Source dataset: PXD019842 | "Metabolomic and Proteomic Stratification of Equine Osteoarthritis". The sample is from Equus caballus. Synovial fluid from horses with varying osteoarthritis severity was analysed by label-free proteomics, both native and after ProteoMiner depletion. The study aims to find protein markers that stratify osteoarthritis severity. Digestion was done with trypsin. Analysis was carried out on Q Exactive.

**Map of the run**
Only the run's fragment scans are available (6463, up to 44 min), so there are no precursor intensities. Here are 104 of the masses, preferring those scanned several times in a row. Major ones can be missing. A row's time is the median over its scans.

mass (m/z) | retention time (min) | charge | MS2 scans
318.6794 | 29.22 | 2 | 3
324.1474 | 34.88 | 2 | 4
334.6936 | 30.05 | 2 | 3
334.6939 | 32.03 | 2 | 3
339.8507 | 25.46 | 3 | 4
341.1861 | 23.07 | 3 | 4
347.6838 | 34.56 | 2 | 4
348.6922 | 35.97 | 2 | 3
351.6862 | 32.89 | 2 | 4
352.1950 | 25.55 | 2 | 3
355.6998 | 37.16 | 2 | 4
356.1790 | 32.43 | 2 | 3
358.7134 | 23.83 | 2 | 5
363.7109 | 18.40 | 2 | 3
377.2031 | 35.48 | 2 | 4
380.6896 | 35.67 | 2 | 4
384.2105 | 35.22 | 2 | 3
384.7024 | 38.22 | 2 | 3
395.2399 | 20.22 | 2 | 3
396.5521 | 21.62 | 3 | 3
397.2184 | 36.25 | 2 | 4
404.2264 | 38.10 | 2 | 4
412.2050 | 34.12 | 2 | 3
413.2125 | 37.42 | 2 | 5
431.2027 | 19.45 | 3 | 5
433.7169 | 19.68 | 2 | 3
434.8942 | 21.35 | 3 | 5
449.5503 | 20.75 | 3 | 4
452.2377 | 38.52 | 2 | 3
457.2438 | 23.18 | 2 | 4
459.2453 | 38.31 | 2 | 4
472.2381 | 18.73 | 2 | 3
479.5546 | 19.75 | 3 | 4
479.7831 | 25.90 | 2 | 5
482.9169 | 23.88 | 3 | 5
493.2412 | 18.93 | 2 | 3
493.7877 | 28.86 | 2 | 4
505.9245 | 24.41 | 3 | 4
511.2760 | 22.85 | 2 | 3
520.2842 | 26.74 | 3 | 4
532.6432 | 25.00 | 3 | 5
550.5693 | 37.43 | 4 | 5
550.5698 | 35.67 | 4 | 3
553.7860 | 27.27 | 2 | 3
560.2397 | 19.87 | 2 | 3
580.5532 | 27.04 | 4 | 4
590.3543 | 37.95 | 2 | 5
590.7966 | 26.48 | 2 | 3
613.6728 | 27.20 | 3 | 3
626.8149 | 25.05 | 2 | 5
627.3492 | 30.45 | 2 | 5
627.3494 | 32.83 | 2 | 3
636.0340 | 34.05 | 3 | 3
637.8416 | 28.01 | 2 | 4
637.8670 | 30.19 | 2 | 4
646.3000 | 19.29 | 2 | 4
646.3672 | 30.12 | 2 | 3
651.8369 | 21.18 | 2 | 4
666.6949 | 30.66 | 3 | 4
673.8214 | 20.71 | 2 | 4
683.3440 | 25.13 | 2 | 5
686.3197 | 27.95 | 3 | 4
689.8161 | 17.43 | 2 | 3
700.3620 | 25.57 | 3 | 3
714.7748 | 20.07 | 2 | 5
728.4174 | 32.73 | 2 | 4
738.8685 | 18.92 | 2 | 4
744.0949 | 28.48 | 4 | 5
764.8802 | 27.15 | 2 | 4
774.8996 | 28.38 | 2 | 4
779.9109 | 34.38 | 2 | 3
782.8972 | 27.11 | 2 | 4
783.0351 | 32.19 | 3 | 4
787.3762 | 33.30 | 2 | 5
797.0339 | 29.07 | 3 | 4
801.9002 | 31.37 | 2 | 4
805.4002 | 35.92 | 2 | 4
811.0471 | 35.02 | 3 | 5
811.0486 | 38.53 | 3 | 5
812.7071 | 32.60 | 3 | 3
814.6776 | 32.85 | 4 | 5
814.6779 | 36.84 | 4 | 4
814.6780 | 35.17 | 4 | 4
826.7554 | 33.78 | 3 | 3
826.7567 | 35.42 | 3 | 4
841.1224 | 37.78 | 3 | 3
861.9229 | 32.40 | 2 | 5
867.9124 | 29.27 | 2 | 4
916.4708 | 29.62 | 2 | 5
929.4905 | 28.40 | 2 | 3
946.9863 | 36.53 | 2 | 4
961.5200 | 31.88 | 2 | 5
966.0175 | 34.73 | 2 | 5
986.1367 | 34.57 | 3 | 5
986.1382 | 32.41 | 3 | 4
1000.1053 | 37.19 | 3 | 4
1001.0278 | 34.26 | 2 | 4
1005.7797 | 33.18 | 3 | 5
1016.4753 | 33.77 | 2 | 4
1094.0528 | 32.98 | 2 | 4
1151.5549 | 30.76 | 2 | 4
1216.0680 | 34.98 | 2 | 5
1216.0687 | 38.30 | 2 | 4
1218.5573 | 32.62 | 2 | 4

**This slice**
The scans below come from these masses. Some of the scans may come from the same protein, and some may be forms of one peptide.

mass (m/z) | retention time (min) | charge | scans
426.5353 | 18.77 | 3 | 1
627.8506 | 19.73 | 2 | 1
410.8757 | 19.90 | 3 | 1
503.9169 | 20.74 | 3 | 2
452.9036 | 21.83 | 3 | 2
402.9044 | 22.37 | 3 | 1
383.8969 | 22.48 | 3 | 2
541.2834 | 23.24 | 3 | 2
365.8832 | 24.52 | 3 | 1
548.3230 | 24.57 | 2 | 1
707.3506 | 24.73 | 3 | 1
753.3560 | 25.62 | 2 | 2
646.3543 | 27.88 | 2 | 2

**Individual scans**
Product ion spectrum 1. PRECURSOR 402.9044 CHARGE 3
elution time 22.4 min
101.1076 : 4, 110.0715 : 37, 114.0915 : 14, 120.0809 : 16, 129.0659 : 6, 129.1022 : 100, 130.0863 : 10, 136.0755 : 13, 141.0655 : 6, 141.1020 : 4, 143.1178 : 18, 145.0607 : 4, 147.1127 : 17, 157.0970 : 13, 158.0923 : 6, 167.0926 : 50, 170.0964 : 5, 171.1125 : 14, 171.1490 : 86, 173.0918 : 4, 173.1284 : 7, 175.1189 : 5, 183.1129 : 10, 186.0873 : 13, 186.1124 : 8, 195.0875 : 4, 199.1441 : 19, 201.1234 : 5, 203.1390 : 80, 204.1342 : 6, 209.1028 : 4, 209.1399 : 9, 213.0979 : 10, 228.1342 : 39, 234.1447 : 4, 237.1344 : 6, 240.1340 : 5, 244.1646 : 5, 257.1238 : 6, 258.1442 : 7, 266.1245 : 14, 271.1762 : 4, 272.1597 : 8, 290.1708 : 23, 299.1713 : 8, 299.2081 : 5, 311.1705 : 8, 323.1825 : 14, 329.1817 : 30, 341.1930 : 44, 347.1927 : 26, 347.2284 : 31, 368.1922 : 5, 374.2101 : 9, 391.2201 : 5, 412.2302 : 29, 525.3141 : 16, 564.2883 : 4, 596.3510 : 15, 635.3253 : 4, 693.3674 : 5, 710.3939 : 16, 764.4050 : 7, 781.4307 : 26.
Candidates, best first:
  VVAGVANALAH[+57.0215]K (75%)
Protein: Hemoglobin subunit beta (HBB, P02062) (or a close relative), if the peptide is right
Fragment annotation:
| m/z | ion |
|---|---|
| 101.1076 | Imm-K |
| 110.0715 | Imm-H |
| 129.1022 | y1-H2O |
| 130.0863 | y1-NH3 |
| 147.1127 | y1 |
| 171.1490 | a2 |
| 199.1441 | b2 |
| 228.1342 | VAG internal |
| 257.1238 | ANA internal |
| 299.1713 | NAL internal |
| 323.1825 | y2-H2O |
| 341.1930 | y2 |
| 391.2201 | y7++ |
| 412.2302 | y3 |
| 525.3141 | y4 |
| 596.3510 | y5 |
| 693.3674 | y6-NH3 |
| 710.3939 | y6 |
| 764.4050 | y7-NH3 |
| 781.4307 | y7 |

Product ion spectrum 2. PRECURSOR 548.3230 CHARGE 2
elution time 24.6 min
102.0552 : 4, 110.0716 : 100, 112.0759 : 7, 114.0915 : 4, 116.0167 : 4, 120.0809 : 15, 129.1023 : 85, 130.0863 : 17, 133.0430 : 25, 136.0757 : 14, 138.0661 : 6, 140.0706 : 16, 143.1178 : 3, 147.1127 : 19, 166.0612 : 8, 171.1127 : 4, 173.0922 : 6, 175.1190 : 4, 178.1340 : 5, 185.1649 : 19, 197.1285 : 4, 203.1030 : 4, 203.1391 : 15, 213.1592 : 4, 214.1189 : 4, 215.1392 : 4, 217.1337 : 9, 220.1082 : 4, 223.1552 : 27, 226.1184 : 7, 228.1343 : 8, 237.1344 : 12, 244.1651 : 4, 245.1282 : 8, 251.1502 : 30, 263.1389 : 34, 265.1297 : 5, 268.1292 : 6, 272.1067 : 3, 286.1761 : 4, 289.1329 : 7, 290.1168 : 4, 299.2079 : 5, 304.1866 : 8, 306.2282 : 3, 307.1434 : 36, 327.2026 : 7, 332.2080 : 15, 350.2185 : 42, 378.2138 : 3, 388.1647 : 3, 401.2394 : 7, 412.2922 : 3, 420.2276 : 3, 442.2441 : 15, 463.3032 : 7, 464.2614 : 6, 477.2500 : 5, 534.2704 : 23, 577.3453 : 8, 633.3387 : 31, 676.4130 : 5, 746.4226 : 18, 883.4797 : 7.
Candidates, best first:
  IVHLVGGLC[+57.0215]K (99%)
Protein: Serpin family A member 3 (SERPINA3, F6ZLR1)
Fragment annotation:
| m/z | ion |
|---|---|
| 110.0716 | Imm-H |
| 129.1023 | y1-H2O |
| 130.0863 | y1-NH3 |
| 133.0430 | Imm-C(cam) |
| 143.1178 | GL-CO internal |
| 147.1127 | y1 |
| 171.1127 | GL internal |
| 185.1649 | a2 |
| 213.1592 | b2 |
| 214.1189 | VGG internal |
| 223.1552 | HL-CO internal |
| 228.1343 | GGL internal |
| 237.1344 | VH internal |
| 251.1502 | HL internal |
| 289.1329 | y2-H2O |
| 290.1168 | y2-NH3 |
| 307.1434 | y2 |
| 327.2026 | LVGG internal |
| 332.2080 | b3-H2O |
| 350.2185 | b3 |
| 388.1647 | GGLC[+57.0215] internal |
| 420.2276 | y3 |
| 442.2441 | y8++ |
| 463.3032 | b4 |
| 477.2500 | y4 |
| 534.2704 | y5 |
| 633.3387 | y6 |
| 676.4130 | b7 |
| 746.4226 | y7 |
| 883.4797 | y8 |

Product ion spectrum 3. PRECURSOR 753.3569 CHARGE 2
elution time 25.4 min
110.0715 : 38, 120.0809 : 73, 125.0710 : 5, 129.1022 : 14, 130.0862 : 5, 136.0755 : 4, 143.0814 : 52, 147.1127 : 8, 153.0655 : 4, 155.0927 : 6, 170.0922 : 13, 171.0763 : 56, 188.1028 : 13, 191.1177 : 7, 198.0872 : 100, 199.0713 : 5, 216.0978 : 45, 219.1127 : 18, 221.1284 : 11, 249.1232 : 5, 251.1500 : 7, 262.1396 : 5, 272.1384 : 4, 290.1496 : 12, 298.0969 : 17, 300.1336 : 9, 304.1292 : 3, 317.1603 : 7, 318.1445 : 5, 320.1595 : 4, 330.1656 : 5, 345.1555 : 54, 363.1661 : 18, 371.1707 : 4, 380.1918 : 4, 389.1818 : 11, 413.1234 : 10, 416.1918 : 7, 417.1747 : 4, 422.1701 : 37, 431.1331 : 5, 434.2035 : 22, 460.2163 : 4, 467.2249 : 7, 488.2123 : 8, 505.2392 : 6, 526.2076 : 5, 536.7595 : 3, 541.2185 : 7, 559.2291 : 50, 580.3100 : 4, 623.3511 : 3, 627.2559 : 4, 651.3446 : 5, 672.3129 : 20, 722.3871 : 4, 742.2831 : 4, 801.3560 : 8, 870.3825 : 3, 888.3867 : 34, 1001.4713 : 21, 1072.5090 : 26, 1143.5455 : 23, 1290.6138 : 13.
Candidates, best first:
  GTFQALSELHC[+57.0215]DK (75%)
Fragment annotation:
| m/z | ion |
|---|---|
| 110.0715 | Imm-H |
| 120.0809 | Imm-F |
| 129.1022 | y1-H2O |
| 130.0862 | y1-NH3 |
| 147.1127 | y1 |
| 262.1396 | y2 |
| 330.1656 | LSE internal |
| 380.1918 | ELH internal |
| 413.1234 | HC[+57.0215]D internal |
| 416.1918 | b4-H2O |
| 417.1747 | b4-NH3 |
| 422.1701 | y3 |
| 434.2035 | b4 |
| 467.2249 | SELH internal |
| 488.2123 | b5-NH3 |
| 505.2392 | b5 |
| 526.2076 | LHC[+57.0215]D internal |
| 536.7595 | y9++ |
| 541.2185 | y4-H2O |
| 559.2291 | y4 |
| 672.3129 | y5 |
| 801.3560 | y6 |
| 870.3825 | y7-H2O |
| 888.3867 | y7 |
| 1001.4713 | y8 |
| 1072.5090 | y9 |

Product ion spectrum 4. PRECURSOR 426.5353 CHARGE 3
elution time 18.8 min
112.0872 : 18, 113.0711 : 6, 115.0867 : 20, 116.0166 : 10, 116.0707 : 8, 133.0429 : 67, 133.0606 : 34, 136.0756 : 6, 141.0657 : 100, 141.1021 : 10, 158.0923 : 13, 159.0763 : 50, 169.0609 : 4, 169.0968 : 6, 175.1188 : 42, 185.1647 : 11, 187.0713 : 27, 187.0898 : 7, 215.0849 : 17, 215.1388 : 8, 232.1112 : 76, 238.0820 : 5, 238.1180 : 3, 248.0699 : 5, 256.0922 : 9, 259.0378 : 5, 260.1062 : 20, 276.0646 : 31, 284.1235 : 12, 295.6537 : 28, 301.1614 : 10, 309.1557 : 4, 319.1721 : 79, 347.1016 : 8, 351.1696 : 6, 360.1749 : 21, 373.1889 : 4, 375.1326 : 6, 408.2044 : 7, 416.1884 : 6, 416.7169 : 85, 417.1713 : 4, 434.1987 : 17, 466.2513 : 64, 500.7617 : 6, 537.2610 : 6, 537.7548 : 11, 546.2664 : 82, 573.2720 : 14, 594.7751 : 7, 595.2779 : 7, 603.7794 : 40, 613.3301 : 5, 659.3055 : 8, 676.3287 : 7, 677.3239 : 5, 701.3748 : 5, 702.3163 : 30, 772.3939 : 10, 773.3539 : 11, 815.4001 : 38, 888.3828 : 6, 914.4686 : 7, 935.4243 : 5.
Candidates, best first:
  ADC[+57.0215]VLERDGSR (99%)
Protein: Cartilage oligomeric matrix protein (COMP, F6U3D3)
Fragment annotation:
| m/z | ion |
|---|---|
| 112.0872 | Imm-R-NH3 |
| 133.0429 | Imm-C(cam) |
| 158.0923 | y1-NH3 |
| 159.0763 | a2 |
| 169.0609 | b2-H2O |
| 175.1188 | y1 |
| 187.0713 | b2 |
| 232.1112 | C[+57.0215]V-CO internal |
| 248.0699 | DC[+57.0215]-CO internal |
| 260.1062 | C[+57.0215]V internal |
| 276.0646 | DC[+57.0215] internal |
| 295.6537 | y5++ |
| 301.1614 | y3-H2O |
| 319.1721 | y3 |
| 347.1016 | b3 |
| 351.1696 | y6-H2O++ |
| 360.1749 | y6++ |
| 373.1889 | C[+57.0215]VL internal |
| 375.1326 | DC[+57.0215]V internal |
| 408.2044 | y7-NH3++ |
| 416.1884 | y4-H2O |
| 416.7169 | y7++ |
| 417.1713 | y4-NH3 |
| 434.1987 | y4 |
| 466.2513 | y8++ |
| 537.2610 | y9-H2O++ |
| 537.7548 | y9-NH3++ |
| 546.2664 | y9++ |
| 573.2720 | y5-NH3 |
| 594.7751 | y10-H2O++ |
| 595.2779 | y10-H2O++ M+1 |
| 603.7794 | y10++ |
| 702.3163 | y6-NH3 |
| 815.4001 | y7-NH3 |
| 914.4686 | y8-NH3 |

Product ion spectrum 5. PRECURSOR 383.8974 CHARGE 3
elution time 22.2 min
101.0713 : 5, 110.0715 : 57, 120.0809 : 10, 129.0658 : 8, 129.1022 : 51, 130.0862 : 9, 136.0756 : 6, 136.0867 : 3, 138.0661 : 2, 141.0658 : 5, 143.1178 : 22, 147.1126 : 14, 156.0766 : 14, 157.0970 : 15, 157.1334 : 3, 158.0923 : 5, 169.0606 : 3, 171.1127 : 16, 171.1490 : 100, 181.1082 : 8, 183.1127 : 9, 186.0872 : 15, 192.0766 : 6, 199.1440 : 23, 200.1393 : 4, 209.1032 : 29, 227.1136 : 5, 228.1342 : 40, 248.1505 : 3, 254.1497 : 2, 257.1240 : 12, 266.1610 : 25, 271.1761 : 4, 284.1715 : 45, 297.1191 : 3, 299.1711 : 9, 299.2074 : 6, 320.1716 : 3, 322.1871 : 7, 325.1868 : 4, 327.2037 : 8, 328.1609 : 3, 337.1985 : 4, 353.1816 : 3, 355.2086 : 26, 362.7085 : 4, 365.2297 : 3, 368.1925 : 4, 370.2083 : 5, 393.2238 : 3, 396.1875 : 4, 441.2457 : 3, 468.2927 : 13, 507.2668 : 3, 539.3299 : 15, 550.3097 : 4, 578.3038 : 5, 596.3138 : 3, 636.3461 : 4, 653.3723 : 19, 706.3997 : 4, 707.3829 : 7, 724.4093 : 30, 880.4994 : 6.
Candidates, best first:
  VVAGVANALAHK (99%)
Protein: Hemoglobin subunit beta (HBB, P02062) (or a close relative)
Fragment annotation:
| m/z | ion |
|---|---|
| 101.0713 | AG-CO internal |
| 110.0715 | Imm-H |
| 129.0658 | AG internal |
| 129.1022 | y1-H2O |
| 130.0862 | y1-NH3 |
| 143.1178 | VA-CO internal |
| 147.1126 | y1 |
| 157.0970 | GV internal |
| 158.0923 | AN-CO internal |
| 171.1127 | VA internal |
| 171.1490 | a2 |
| 181.1082 | AH-CO internal |
| 186.0872 | AN internal |
| 199.1440 | b2 |
| 209.1032 | AH internal |
| 228.1342 | VAG internal |
| 257.1240 | ANA internal |
| 266.1610 | y2-H2O |
| 284.1715 | y2 |
| 299.1711 | NAL internal |
| 299.2074 | a4 |
| 322.1871 | LAH internal |
| 327.2037 | b4 |
| 337.1985 | y3-H2O |
| 355.2086 | y3 |
| 362.7085 | y7++ |
| 370.2083 | ANAL internal |
| 393.2238 | ALAH internal |
| 468.2927 | y4 |
| 539.3299 | y5 |
| 636.3461 | y6-NH3 |
| 653.3723 | y6 |
| 707.3829 | y7-NH3 |
| 724.4093 | y7 |
| 880.4994 | y9 |

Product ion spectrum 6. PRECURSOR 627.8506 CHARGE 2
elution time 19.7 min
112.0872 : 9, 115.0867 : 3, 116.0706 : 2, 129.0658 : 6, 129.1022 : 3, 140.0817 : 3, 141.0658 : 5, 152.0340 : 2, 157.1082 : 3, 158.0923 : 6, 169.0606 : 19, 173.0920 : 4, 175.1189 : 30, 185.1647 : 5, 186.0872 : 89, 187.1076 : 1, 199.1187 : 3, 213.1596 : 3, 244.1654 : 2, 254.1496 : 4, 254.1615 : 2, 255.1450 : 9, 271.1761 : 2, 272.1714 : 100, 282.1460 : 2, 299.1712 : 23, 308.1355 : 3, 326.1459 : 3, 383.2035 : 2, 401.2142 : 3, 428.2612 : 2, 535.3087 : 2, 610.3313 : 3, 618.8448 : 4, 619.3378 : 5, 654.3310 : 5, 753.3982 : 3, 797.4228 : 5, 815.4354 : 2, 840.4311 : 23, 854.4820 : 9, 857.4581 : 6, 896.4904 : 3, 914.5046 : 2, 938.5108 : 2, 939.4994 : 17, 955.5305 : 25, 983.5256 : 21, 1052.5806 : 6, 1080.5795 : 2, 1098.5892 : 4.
Candidates, best first:
  GQIVSVNREPR (99%)
Protein: C4a anaphylatoxin (LOC100059239, A0A9L0R7H5)
Fragment annotation:
| m/z | ion |
|---|---|
| 112.0872 | Imm-R-NH3 |
| 157.1082 | y1-H2O |
| 158.0923 | a2 |
| 169.0606 | b2-NH3 |
| 175.1189 | y1 |
| 185.1647 | IV-CO internal |
| 186.0872 | b2 |
| 187.1076 | VS internal |
| 213.1596 | IV internal |
| 254.1615 | y2-H2O |
| 255.1450 | y2-NH3 |
| 271.1761 | a3 |
| 272.1714 | y2 |
| 282.1460 | b3-NH3 |
| 299.1712 | b3 |
| 383.2035 | y3-H2O |
| 401.2142 | y3 |
| 535.3087 | y9++ |
| 618.8448 | p-H2O++ |
| 619.3378 | p-NH3++ |
| 654.3310 | y5-NH3 |
| 753.3982 | y6-NH3 |
| 840.4311 | y7-NH3 |
| 854.4820 | b8 |
| 857.4581 | y7 |
| 938.5108 | y8-H2O |
| 939.4994 | y8-NH3 |
| 955.5305 | a9 |
| 983.5256 | b9 |
| 1052.5806 | y9-NH3 |
| 1080.5795 | b10 |

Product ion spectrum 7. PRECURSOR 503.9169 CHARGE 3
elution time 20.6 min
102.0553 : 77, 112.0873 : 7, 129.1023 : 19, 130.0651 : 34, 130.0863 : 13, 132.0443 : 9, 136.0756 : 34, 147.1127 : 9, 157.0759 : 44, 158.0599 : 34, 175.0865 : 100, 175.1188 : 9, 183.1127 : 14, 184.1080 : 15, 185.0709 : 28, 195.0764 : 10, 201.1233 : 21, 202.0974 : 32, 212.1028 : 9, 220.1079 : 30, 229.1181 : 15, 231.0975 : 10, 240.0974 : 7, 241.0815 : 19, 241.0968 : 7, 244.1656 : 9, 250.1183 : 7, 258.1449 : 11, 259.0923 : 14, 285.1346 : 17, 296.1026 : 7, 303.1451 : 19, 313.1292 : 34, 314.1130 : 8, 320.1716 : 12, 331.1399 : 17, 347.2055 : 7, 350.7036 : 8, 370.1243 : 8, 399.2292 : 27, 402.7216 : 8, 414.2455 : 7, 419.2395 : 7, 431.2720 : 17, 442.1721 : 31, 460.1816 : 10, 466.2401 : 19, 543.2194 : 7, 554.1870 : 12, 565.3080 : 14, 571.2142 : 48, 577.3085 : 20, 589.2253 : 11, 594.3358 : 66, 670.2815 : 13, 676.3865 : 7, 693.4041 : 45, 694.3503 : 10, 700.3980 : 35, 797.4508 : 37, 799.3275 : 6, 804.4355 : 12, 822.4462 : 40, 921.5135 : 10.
Candidates, best first:
  QW[+15.9949]EEVEVYRQK (60%)
  W[+15.9949]QEEVEVYRQK (15%)
Fragment annotation (best match):
| m/z | ion |
|---|---|
| 102.0553 | Imm-E |
| 112.0873 | Imm-R-NH3 |
| 129.1023 | y1-H2O |
| 130.0863 | y1-NH3 |
| 136.0756 | Imm-Y |
| 147.1127 | y1 |
| 258.1449 | y2-NH3 |
| 303.1451 | a2 |
| 313.1292 | b2-H2O |
| 314.1130 | b2-NH3 |
| 331.1399 | b2 |
| 347.2055 | y5++ |
| 402.7216 | y6-H2O++ |
| 414.2455 | y3-NH3 |
| 419.2395 | VYR internal |
| 431.2720 | y3 |
| 442.1721 | b3-H2O |
| 460.1816 | b3 |
| 571.2142 | b4-H2O |
| 577.3085 | y4-NH3 |
| 589.2253 | b4 |
| 594.3358 | y4 |
| 670.2815 | b5-H2O |
| 693.4041 | y5 |
| 799.3275 | b6-H2O |
| 804.4355 | y6-H2O |
| 822.4462 | y6 |
| 921.5135 | y7 |

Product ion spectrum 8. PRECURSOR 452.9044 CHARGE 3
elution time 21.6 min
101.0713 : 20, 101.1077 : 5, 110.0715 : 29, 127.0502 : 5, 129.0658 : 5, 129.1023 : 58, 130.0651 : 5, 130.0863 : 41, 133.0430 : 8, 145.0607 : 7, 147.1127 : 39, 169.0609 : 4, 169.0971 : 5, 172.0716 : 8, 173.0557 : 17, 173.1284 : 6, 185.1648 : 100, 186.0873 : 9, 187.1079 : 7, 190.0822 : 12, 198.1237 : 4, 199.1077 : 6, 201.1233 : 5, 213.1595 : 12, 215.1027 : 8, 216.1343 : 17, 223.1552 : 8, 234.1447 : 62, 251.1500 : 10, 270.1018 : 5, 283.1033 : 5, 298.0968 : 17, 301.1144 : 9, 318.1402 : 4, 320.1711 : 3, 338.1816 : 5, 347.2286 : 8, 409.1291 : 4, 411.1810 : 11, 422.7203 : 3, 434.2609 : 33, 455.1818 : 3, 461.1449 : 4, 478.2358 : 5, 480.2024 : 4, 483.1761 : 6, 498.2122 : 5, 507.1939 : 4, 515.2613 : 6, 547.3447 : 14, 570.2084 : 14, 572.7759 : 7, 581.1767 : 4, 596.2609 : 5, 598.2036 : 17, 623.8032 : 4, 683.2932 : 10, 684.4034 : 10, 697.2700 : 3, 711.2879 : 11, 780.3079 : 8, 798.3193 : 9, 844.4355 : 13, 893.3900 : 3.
Candidates, best first:
  LVDGQC[+57.0215]HISLSK (99%)
Protein: C4a anaphylatoxin (LOC100059239, A0A9L0R7H5)
Fragment annotation:
| m/z | ion |
|---|---|
| 101.0713 | Imm-Q |
| 101.1077 | Imm-K |
| 110.0715 | Imm-H |
| 129.1023 | y1-H2O |
| 130.0863 | y1-NH3 |
| 133.0430 | Imm-C(cam) |
| 145.0607 | DG-CO internal |
| 147.1127 | y1 |
| 173.0557 | DG internal |
| 173.1284 | IS-CO internal |
| 185.1648 | a2 |
| 186.0873 | GQ internal |
| 187.1079 | VD-CO internal |
| 201.1233 | IS internal |
| 213.1595 | b2 |
| 215.1027 | VD internal |
| 216.1343 | y2-H2O |
| 223.1552 | HI-CO internal |
| 234.1447 | y2 |
| 251.1500 | HI internal |
| 270.1018 | C[+57.0215]H-CO internal |
| 298.0968 | C[+57.0215]H internal |
| 301.1144 | DGQ internal |
| 320.1711 | HIS-H2O internal |
| 338.1816 | HIS internal |
| 347.2286 | y3 |
| 411.1810 | C[+57.0215]HI internal |
| 422.7203 | y7++ |
| 434.2609 | y4 |
| 461.1449 | DGQC[+57.0215] internal |
| 478.2358 | y8-NH3++ |
| 483.1761 | GQC[+57.0215]H internal |
| 498.2122 | C[+57.0215]HIS internal |
| 515.2613 | y9++ |
| 547.3447 | y5 |
| 572.7759 | y10++ |
| 684.4034 | y6 |
| 844.4355 | y7 |

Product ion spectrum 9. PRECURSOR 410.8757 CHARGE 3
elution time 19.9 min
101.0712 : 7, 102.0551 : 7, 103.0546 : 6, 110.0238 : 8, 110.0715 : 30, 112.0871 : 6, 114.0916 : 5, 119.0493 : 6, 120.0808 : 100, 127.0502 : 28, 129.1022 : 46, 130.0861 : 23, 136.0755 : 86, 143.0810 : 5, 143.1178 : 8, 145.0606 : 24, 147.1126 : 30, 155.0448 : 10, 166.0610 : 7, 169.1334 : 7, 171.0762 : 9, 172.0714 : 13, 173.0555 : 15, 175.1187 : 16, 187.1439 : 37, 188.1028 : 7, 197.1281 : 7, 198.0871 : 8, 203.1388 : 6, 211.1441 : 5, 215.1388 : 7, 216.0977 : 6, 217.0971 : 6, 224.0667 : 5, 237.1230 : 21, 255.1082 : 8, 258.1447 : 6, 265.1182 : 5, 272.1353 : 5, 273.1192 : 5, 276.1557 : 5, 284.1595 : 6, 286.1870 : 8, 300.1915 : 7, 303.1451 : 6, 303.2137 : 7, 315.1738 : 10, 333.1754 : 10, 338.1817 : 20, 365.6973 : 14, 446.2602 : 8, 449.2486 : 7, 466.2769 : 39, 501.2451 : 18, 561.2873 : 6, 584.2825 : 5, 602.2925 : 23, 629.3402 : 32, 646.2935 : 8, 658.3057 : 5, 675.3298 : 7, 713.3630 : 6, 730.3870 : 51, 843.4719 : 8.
Candidates, best first:
  DGNTLTYYRK (99%)
Protein: Complement component C9 (C9, P48770)
Fragment annotation:
| m/z | ion |
|---|---|
| 112.0871 | Imm-R-NH3 |
| 129.1022 | y1-H2O |
| 130.0861 | y1-NH3 |
| 136.0755 | Imm-Y |
| 145.0606 | a2 |
| 147.1126 | y1 |
| 155.0448 | b2-H2O |
| 173.0555 | b2 |
| 255.1082 | GNT-H2O internal |
| 273.1192 | GNT internal |
| 286.1870 | y2-NH3 |
| 303.2137 | y2 |
| 315.1738 | y4++ |
| 365.6973 | y5++ |
| 449.2486 | y3-NH3 |
| 466.2769 | y3 |
| 584.2825 | TYYR internal |
| 629.3402 | y4 |
| 713.3630 | y5-NH3 |
| 730.3870 | y5 |
| 843.4719 | y6 |

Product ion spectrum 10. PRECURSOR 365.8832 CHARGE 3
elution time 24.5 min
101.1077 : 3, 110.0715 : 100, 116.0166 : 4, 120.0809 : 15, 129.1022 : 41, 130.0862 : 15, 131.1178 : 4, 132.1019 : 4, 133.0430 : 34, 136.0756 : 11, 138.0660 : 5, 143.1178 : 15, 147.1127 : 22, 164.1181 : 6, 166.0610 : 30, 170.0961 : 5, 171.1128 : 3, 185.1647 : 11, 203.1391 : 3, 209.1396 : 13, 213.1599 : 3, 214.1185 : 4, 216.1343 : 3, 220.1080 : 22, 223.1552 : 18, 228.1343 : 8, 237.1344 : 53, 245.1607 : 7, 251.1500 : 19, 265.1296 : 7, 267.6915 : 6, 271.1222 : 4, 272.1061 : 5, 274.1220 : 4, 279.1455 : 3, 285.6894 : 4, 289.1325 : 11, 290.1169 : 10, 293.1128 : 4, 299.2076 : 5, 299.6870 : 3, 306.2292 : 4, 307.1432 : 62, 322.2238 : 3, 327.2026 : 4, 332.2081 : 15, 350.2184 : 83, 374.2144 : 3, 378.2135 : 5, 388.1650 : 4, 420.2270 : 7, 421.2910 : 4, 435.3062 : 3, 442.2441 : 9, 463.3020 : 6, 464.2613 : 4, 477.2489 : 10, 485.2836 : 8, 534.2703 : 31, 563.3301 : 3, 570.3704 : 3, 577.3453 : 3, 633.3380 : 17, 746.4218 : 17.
The same neutral mass as scan 2, in a different charge state and at about the same time. The peaks in common include scan 2's y1, y2, y3, y4, y5, y6, y7 and y8++.
Candidates, best first:
  IVHLVGGLC[+57.0215]K (99%)
Protein: Serpin family A member 3 (SERPINA3, F6ZLR1)
Fragment annotation:
| m/z | ion |
|---|---|
| 101.1077 | Imm-K |
| 110.0715 | Imm-H |
| 129.1022 | y1-H2O |
| 130.0862 | y1-NH3 |
| 133.0430 | Imm-C(cam) |
| 143.1178 | GL-CO internal |
| 147.1127 | y1 |
| 171.1128 | GL internal |
| 185.1647 | a2 |
| 209.1396 | VH-CO internal |
| 213.1599 | b2 |
| 214.1185 | VGG internal |
| 223.1552 | HL-CO internal |
| 228.1343 | GGL internal |
| 237.1344 | VH internal |
| 251.1500 | HL internal |
| 274.1220 | LC[+57.0215] internal |
| 289.1325 | y2-H2O |
| 290.1169 | y2-NH3 |
| 307.1432 | y2 |
| 322.2238 | a3 |
| 327.2026 | LVGG internal |
| 332.2081 | b3-H2O |
| 350.2184 | b3 |
| 388.1650 | GGLC[+57.0215] internal |
| 420.2270 | y3 |
| 435.3062 | a4 |
| 442.2441 | y8++ |
| 463.3020 | b4 |
| 477.2489 | y4 |
| 534.2703 | y5 |
| 633.3380 | y6 |
| 746.4218 | y7 |

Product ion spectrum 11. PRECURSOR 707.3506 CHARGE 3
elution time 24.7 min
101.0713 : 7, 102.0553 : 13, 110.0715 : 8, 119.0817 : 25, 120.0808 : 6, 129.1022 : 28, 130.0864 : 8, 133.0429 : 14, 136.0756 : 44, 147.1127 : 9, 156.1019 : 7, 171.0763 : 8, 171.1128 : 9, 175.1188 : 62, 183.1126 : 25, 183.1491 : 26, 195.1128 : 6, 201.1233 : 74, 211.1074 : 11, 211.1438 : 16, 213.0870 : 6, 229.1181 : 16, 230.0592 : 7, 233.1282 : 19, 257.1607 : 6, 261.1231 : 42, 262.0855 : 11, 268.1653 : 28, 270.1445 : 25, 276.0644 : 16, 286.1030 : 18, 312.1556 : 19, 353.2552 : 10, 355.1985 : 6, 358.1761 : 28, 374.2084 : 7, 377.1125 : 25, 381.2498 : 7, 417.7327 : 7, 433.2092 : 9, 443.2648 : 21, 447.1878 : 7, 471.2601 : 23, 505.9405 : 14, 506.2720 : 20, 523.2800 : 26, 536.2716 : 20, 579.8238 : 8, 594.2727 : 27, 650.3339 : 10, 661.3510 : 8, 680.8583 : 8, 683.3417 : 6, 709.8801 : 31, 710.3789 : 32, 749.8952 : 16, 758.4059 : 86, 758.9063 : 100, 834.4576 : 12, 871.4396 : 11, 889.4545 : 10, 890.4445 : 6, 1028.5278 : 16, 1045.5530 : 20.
Candidates, best first:
  EVTC[+57.0215]DPPYIPNGVYSPRR (90%)
Protein: Complement factor H (CFH, F7E3H8)
Fragment annotation:
| m/z | ion |
|---|---|
| 102.0553 | a1 |
| 133.0429 | Imm-C(cam) |
| 136.0756 | Imm-Y |
| 175.1188 | y1 |
| 201.1233 | a2 |
| 211.1074 | b2-H2O |
| 229.1181 | b2 |
| 312.1556 | b3-H2O |
| 358.1761 | PPY internal |
| 374.2084 | PYI internal |
| 377.1125 | TC[+57.0215]D internal |
| 417.7327 | y7++ |
| 471.2601 | PPYI internal |
| 523.2800 | y9++ |
| 579.8238 | y10++ |
| 661.3510 | y11++ |
| 709.8801 | y12++ |
| 710.3789 | y12++ M+1 |
| 749.8952 | y13-NH3++ |
| 758.4059 | y13++ |
| 758.9063 | y13++ M+1 |
| 834.4576 | y7 |
| 1028.5278 | y9-NH3 |
| 1045.5530 | y9 |

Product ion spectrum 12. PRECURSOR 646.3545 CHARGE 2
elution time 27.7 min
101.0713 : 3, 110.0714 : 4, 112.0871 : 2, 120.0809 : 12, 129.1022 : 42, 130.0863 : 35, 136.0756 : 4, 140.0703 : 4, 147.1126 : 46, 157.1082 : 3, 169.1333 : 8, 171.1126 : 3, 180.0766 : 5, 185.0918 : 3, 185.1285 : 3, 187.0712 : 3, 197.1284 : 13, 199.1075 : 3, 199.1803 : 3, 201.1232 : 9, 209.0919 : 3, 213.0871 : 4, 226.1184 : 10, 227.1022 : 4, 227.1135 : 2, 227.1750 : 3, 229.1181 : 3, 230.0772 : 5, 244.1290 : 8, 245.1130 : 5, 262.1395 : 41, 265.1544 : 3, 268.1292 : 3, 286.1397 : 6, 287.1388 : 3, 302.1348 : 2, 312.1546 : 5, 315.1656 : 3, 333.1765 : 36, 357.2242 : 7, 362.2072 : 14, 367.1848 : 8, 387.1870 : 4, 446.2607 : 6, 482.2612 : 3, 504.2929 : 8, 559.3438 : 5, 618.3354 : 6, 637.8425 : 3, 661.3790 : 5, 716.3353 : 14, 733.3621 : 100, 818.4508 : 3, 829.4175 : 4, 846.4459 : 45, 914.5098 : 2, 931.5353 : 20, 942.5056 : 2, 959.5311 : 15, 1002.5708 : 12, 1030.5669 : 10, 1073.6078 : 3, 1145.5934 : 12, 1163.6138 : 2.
Candidates, best first:
  RSLFNDLIADK (99%)
Protein: Alpha-2-macroglobulin (A2M, F6QAD8)
Fragment annotation:
| m/z | ion |
|---|---|
| 112.0871 | Imm-R-NH3 |
| 120.0809 | Imm-F |
| 129.1022 | y1-H2O |
| 130.0863 | y1-NH3 |
| 147.1126 | y1 |
| 185.1285 | IA internal |
| 187.0712 | AD internal |
| 199.1803 | LI-CO internal |
| 201.1232 | SL internal |
| 227.1135 | b2-NH3 |
| 227.1750 | LI internal |
| 229.1181 | DL internal |
| 230.0772 | ND internal |
| 244.1290 | y2-H2O |
| 245.1130 | y2-NH3 |
| 262.1395 | y2 |
| 315.1656 | y3-H2O |
| 333.1765 | y3 |
| 357.2242 | b3 |
| 367.1848 | b6++ |
| 446.2607 | y4 |
| 504.2929 | b4 |
| 559.3438 | y5 |
| 618.3354 | b5 |
| 637.8425 | p-NH3++ |
| 716.3353 | b6-NH3 |
| 733.3621 | b6 |
| 818.4508 | a7 |
| 829.4175 | b7-NH3 |
| 846.4459 | b7 |
| 931.5353 | a8 |
| 942.5056 | b8-NH3 |
| 959.5311 | b8 |
| 1002.5708 | a9 |
| 1030.5669 | b9 |
| 1145.5934 | b10 |

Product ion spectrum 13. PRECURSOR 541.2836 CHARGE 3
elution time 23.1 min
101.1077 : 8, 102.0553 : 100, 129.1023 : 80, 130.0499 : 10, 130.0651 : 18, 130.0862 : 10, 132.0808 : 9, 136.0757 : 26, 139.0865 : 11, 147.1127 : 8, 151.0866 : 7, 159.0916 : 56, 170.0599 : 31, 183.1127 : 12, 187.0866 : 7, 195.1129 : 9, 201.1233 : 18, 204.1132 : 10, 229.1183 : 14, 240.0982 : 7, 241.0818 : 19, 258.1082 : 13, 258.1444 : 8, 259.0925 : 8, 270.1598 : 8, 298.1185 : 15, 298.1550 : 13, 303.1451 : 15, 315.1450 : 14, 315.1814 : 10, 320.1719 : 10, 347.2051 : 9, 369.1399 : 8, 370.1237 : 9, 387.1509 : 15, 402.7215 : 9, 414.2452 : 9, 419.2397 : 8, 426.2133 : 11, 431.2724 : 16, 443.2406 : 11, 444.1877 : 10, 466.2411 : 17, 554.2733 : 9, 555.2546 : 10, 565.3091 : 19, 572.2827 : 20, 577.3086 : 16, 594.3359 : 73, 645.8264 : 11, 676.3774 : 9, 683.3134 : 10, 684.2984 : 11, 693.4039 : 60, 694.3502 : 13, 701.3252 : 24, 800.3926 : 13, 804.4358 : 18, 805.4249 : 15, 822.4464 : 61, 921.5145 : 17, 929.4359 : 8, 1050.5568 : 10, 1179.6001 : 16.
Candidates, best first:
  KWQEEVEVYRQK (99%)
Protein: Apolipoprotein A-I (APOA1, A0A9L0RR06)
Fragment annotation:
| m/z | ion |
|---|---|
| 101.1077 | a1 |
| 102.0553 | Imm-E |
| 129.1023 | y1-H2O |
| 130.0862 | y1-NH3 |
| 136.0757 | Imm-Y |
| 147.1127 | y1 |
| 159.0916 | Imm-W |
| 201.1233 | EV-CO internal |
| 229.1183 | EV internal |
| 240.0982 | QE-H2O internal |
| 241.0818 | EE-H2O internal |
| 258.1082 | QE internal |
| 258.1444 | y2-NH3 |
| 259.0925 | EE internal |
| 298.1550 | b2-NH3 |
| 315.1450 | WQ internal |
| 315.1814 | b2 |
| 320.1719 | YR internal |
| 347.2051 | y5++ |
| 369.1399 | QEE-H2O internal |
| 387.1509 | QEE internal |
| 402.7215 | y6-H2O++ |
| 414.2452 | y3-NH3 |
| 419.2397 | VYR internal |
| 426.2133 | b3-NH3 |
| 431.2724 | y3 |
| 443.2406 | b3 |
| 444.1877 | WQE internal |
| 554.2733 | b4-H2O |
| 555.2546 | b4-NH3 |
| 572.2827 | b4 |
| 577.3086 | y4-NH3 |
| 594.3359 | y4 |
| 676.3774 | y5-NH3 |
| 683.3134 | b5-H2O |
| 684.2984 | b5-NH3 |
| 693.4039 | y5 |
| 701.3252 | b5 |
| 800.3926 | b6 |
| 804.4358 | y6-H2O |
| 805.4249 | y6-NH3 |
| 822.4464 | y6 |
| 921.5145 | y7 |
| 929.4359 | b7 |
| 1050.5568 | y8 |
| 1179.6001 | y9 |

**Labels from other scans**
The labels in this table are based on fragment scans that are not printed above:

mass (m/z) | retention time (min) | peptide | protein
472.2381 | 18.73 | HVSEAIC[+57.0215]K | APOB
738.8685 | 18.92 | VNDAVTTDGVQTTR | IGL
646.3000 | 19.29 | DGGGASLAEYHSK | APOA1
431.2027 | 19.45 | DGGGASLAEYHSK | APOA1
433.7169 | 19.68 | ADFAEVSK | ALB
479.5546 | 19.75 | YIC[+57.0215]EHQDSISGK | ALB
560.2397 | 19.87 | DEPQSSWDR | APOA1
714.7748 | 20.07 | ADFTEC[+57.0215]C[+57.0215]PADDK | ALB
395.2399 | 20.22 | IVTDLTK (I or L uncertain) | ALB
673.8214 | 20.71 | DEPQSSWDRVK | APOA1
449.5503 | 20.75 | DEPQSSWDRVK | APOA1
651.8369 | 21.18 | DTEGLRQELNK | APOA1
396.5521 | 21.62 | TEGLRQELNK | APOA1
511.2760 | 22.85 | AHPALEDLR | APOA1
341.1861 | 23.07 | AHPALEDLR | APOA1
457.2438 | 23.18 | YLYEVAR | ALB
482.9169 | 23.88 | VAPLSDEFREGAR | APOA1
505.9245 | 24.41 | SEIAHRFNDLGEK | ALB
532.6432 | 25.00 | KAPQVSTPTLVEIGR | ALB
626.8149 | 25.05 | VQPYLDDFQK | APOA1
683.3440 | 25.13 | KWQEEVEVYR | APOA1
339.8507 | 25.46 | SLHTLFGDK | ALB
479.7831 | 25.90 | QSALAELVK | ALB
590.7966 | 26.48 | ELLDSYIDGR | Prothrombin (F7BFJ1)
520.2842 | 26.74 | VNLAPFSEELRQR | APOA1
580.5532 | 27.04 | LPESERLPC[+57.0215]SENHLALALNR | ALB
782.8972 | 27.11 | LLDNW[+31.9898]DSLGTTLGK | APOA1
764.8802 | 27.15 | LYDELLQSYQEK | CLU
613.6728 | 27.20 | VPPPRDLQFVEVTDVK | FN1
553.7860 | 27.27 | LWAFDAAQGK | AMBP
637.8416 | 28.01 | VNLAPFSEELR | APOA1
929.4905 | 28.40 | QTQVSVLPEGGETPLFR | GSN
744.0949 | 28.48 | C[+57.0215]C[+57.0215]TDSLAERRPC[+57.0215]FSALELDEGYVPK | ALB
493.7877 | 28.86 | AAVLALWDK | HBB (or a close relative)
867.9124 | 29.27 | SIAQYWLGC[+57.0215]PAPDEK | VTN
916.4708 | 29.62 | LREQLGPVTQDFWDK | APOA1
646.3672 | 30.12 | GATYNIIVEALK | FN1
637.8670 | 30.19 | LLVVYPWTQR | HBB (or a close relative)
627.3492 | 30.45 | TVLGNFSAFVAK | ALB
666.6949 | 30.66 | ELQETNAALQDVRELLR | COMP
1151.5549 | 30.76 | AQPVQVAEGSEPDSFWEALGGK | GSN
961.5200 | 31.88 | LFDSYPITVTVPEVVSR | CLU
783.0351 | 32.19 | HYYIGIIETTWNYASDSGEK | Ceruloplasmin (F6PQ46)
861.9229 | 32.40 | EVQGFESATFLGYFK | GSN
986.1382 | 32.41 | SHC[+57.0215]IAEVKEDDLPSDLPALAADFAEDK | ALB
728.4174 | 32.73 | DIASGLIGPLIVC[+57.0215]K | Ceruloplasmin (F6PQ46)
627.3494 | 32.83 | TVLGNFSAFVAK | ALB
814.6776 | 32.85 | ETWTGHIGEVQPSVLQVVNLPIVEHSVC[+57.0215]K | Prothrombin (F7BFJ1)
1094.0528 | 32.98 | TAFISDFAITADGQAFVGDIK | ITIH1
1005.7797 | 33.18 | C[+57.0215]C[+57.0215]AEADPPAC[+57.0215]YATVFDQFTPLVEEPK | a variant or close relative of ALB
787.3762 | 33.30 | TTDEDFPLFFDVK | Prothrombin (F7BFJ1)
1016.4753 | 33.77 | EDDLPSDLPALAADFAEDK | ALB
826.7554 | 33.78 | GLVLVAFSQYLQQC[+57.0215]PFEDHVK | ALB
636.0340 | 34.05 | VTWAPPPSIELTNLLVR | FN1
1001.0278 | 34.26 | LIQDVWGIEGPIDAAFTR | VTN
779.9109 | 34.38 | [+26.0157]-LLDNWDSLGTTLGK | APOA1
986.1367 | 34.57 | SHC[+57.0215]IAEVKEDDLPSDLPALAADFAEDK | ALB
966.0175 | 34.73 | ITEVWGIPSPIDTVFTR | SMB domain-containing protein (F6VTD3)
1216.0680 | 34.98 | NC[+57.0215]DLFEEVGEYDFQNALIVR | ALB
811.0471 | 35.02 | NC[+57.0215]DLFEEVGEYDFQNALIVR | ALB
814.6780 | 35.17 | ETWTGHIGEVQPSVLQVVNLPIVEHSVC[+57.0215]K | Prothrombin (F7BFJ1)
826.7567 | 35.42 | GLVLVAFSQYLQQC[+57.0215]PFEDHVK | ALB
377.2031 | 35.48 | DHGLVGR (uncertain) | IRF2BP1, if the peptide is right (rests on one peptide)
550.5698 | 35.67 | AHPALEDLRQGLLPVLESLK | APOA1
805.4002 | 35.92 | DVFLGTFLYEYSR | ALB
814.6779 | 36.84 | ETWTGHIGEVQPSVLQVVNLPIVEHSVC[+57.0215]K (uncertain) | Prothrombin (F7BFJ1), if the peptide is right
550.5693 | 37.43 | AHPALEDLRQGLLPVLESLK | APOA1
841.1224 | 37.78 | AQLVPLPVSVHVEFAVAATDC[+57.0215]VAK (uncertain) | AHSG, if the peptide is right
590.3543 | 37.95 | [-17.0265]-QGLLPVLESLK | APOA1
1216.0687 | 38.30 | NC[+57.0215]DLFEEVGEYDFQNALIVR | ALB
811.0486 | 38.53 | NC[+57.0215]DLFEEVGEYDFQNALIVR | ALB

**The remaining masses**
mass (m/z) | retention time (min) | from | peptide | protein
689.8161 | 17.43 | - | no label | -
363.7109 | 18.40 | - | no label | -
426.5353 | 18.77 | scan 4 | ADC[+57.0215]VLERDGSR | COMP
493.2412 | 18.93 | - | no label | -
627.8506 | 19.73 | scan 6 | GQIVSVNREPR | C4a anaphylatoxin (A0A9L0R7H5)
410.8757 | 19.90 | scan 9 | DGNTLTYYRK | C9
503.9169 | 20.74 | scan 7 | QW[+15.9949]EEVEVYRQK (uncertain) | -
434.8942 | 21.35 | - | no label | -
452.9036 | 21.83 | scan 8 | LVDGQC[+57.0215]HISLSK | C4a anaphylatoxin (A0A9L0R7H5)
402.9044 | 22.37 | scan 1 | VVAGVANALAH[+57.0215]K (uncertain) | HBB (or a close relative), if the peptide is right
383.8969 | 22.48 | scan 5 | VVAGVANALAHK | HBB (or a close relative)
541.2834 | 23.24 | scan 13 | KWQEEVEVYRQK | APOA1
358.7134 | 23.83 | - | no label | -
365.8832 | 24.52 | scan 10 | IVHLVGGLC[+57.0215]K | SERPINA3
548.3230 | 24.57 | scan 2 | IVHLVGGLC[+57.0215]K | SERPINA3
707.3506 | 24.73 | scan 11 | EVTC[+57.0215]DPPYIPNGVYSPRR | CFH
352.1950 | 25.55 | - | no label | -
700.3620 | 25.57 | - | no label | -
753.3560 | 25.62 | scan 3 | GTFQALSELHC[+57.0215]DK (uncertain) | -
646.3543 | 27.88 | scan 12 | RSLFNDLIADK | A2M
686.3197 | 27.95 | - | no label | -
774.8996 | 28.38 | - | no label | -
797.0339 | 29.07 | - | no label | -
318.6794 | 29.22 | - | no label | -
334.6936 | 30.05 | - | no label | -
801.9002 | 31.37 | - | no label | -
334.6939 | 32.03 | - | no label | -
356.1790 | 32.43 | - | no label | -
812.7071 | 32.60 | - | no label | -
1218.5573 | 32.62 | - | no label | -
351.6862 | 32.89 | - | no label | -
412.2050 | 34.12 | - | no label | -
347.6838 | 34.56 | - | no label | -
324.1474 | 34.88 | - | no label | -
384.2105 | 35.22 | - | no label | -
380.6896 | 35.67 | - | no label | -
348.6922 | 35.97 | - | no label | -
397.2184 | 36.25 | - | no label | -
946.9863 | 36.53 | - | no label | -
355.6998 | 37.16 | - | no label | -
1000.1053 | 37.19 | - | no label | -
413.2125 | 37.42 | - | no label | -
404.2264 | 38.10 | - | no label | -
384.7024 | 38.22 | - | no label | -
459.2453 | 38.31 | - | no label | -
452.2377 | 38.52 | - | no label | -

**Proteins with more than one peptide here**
- Scans 6 and 8: 2 peptides of C4a anaphylatoxin (LOC100059239, A0A9L0R7H5). These scans cover residues 305-316 and 513-523 of its 1744 residues.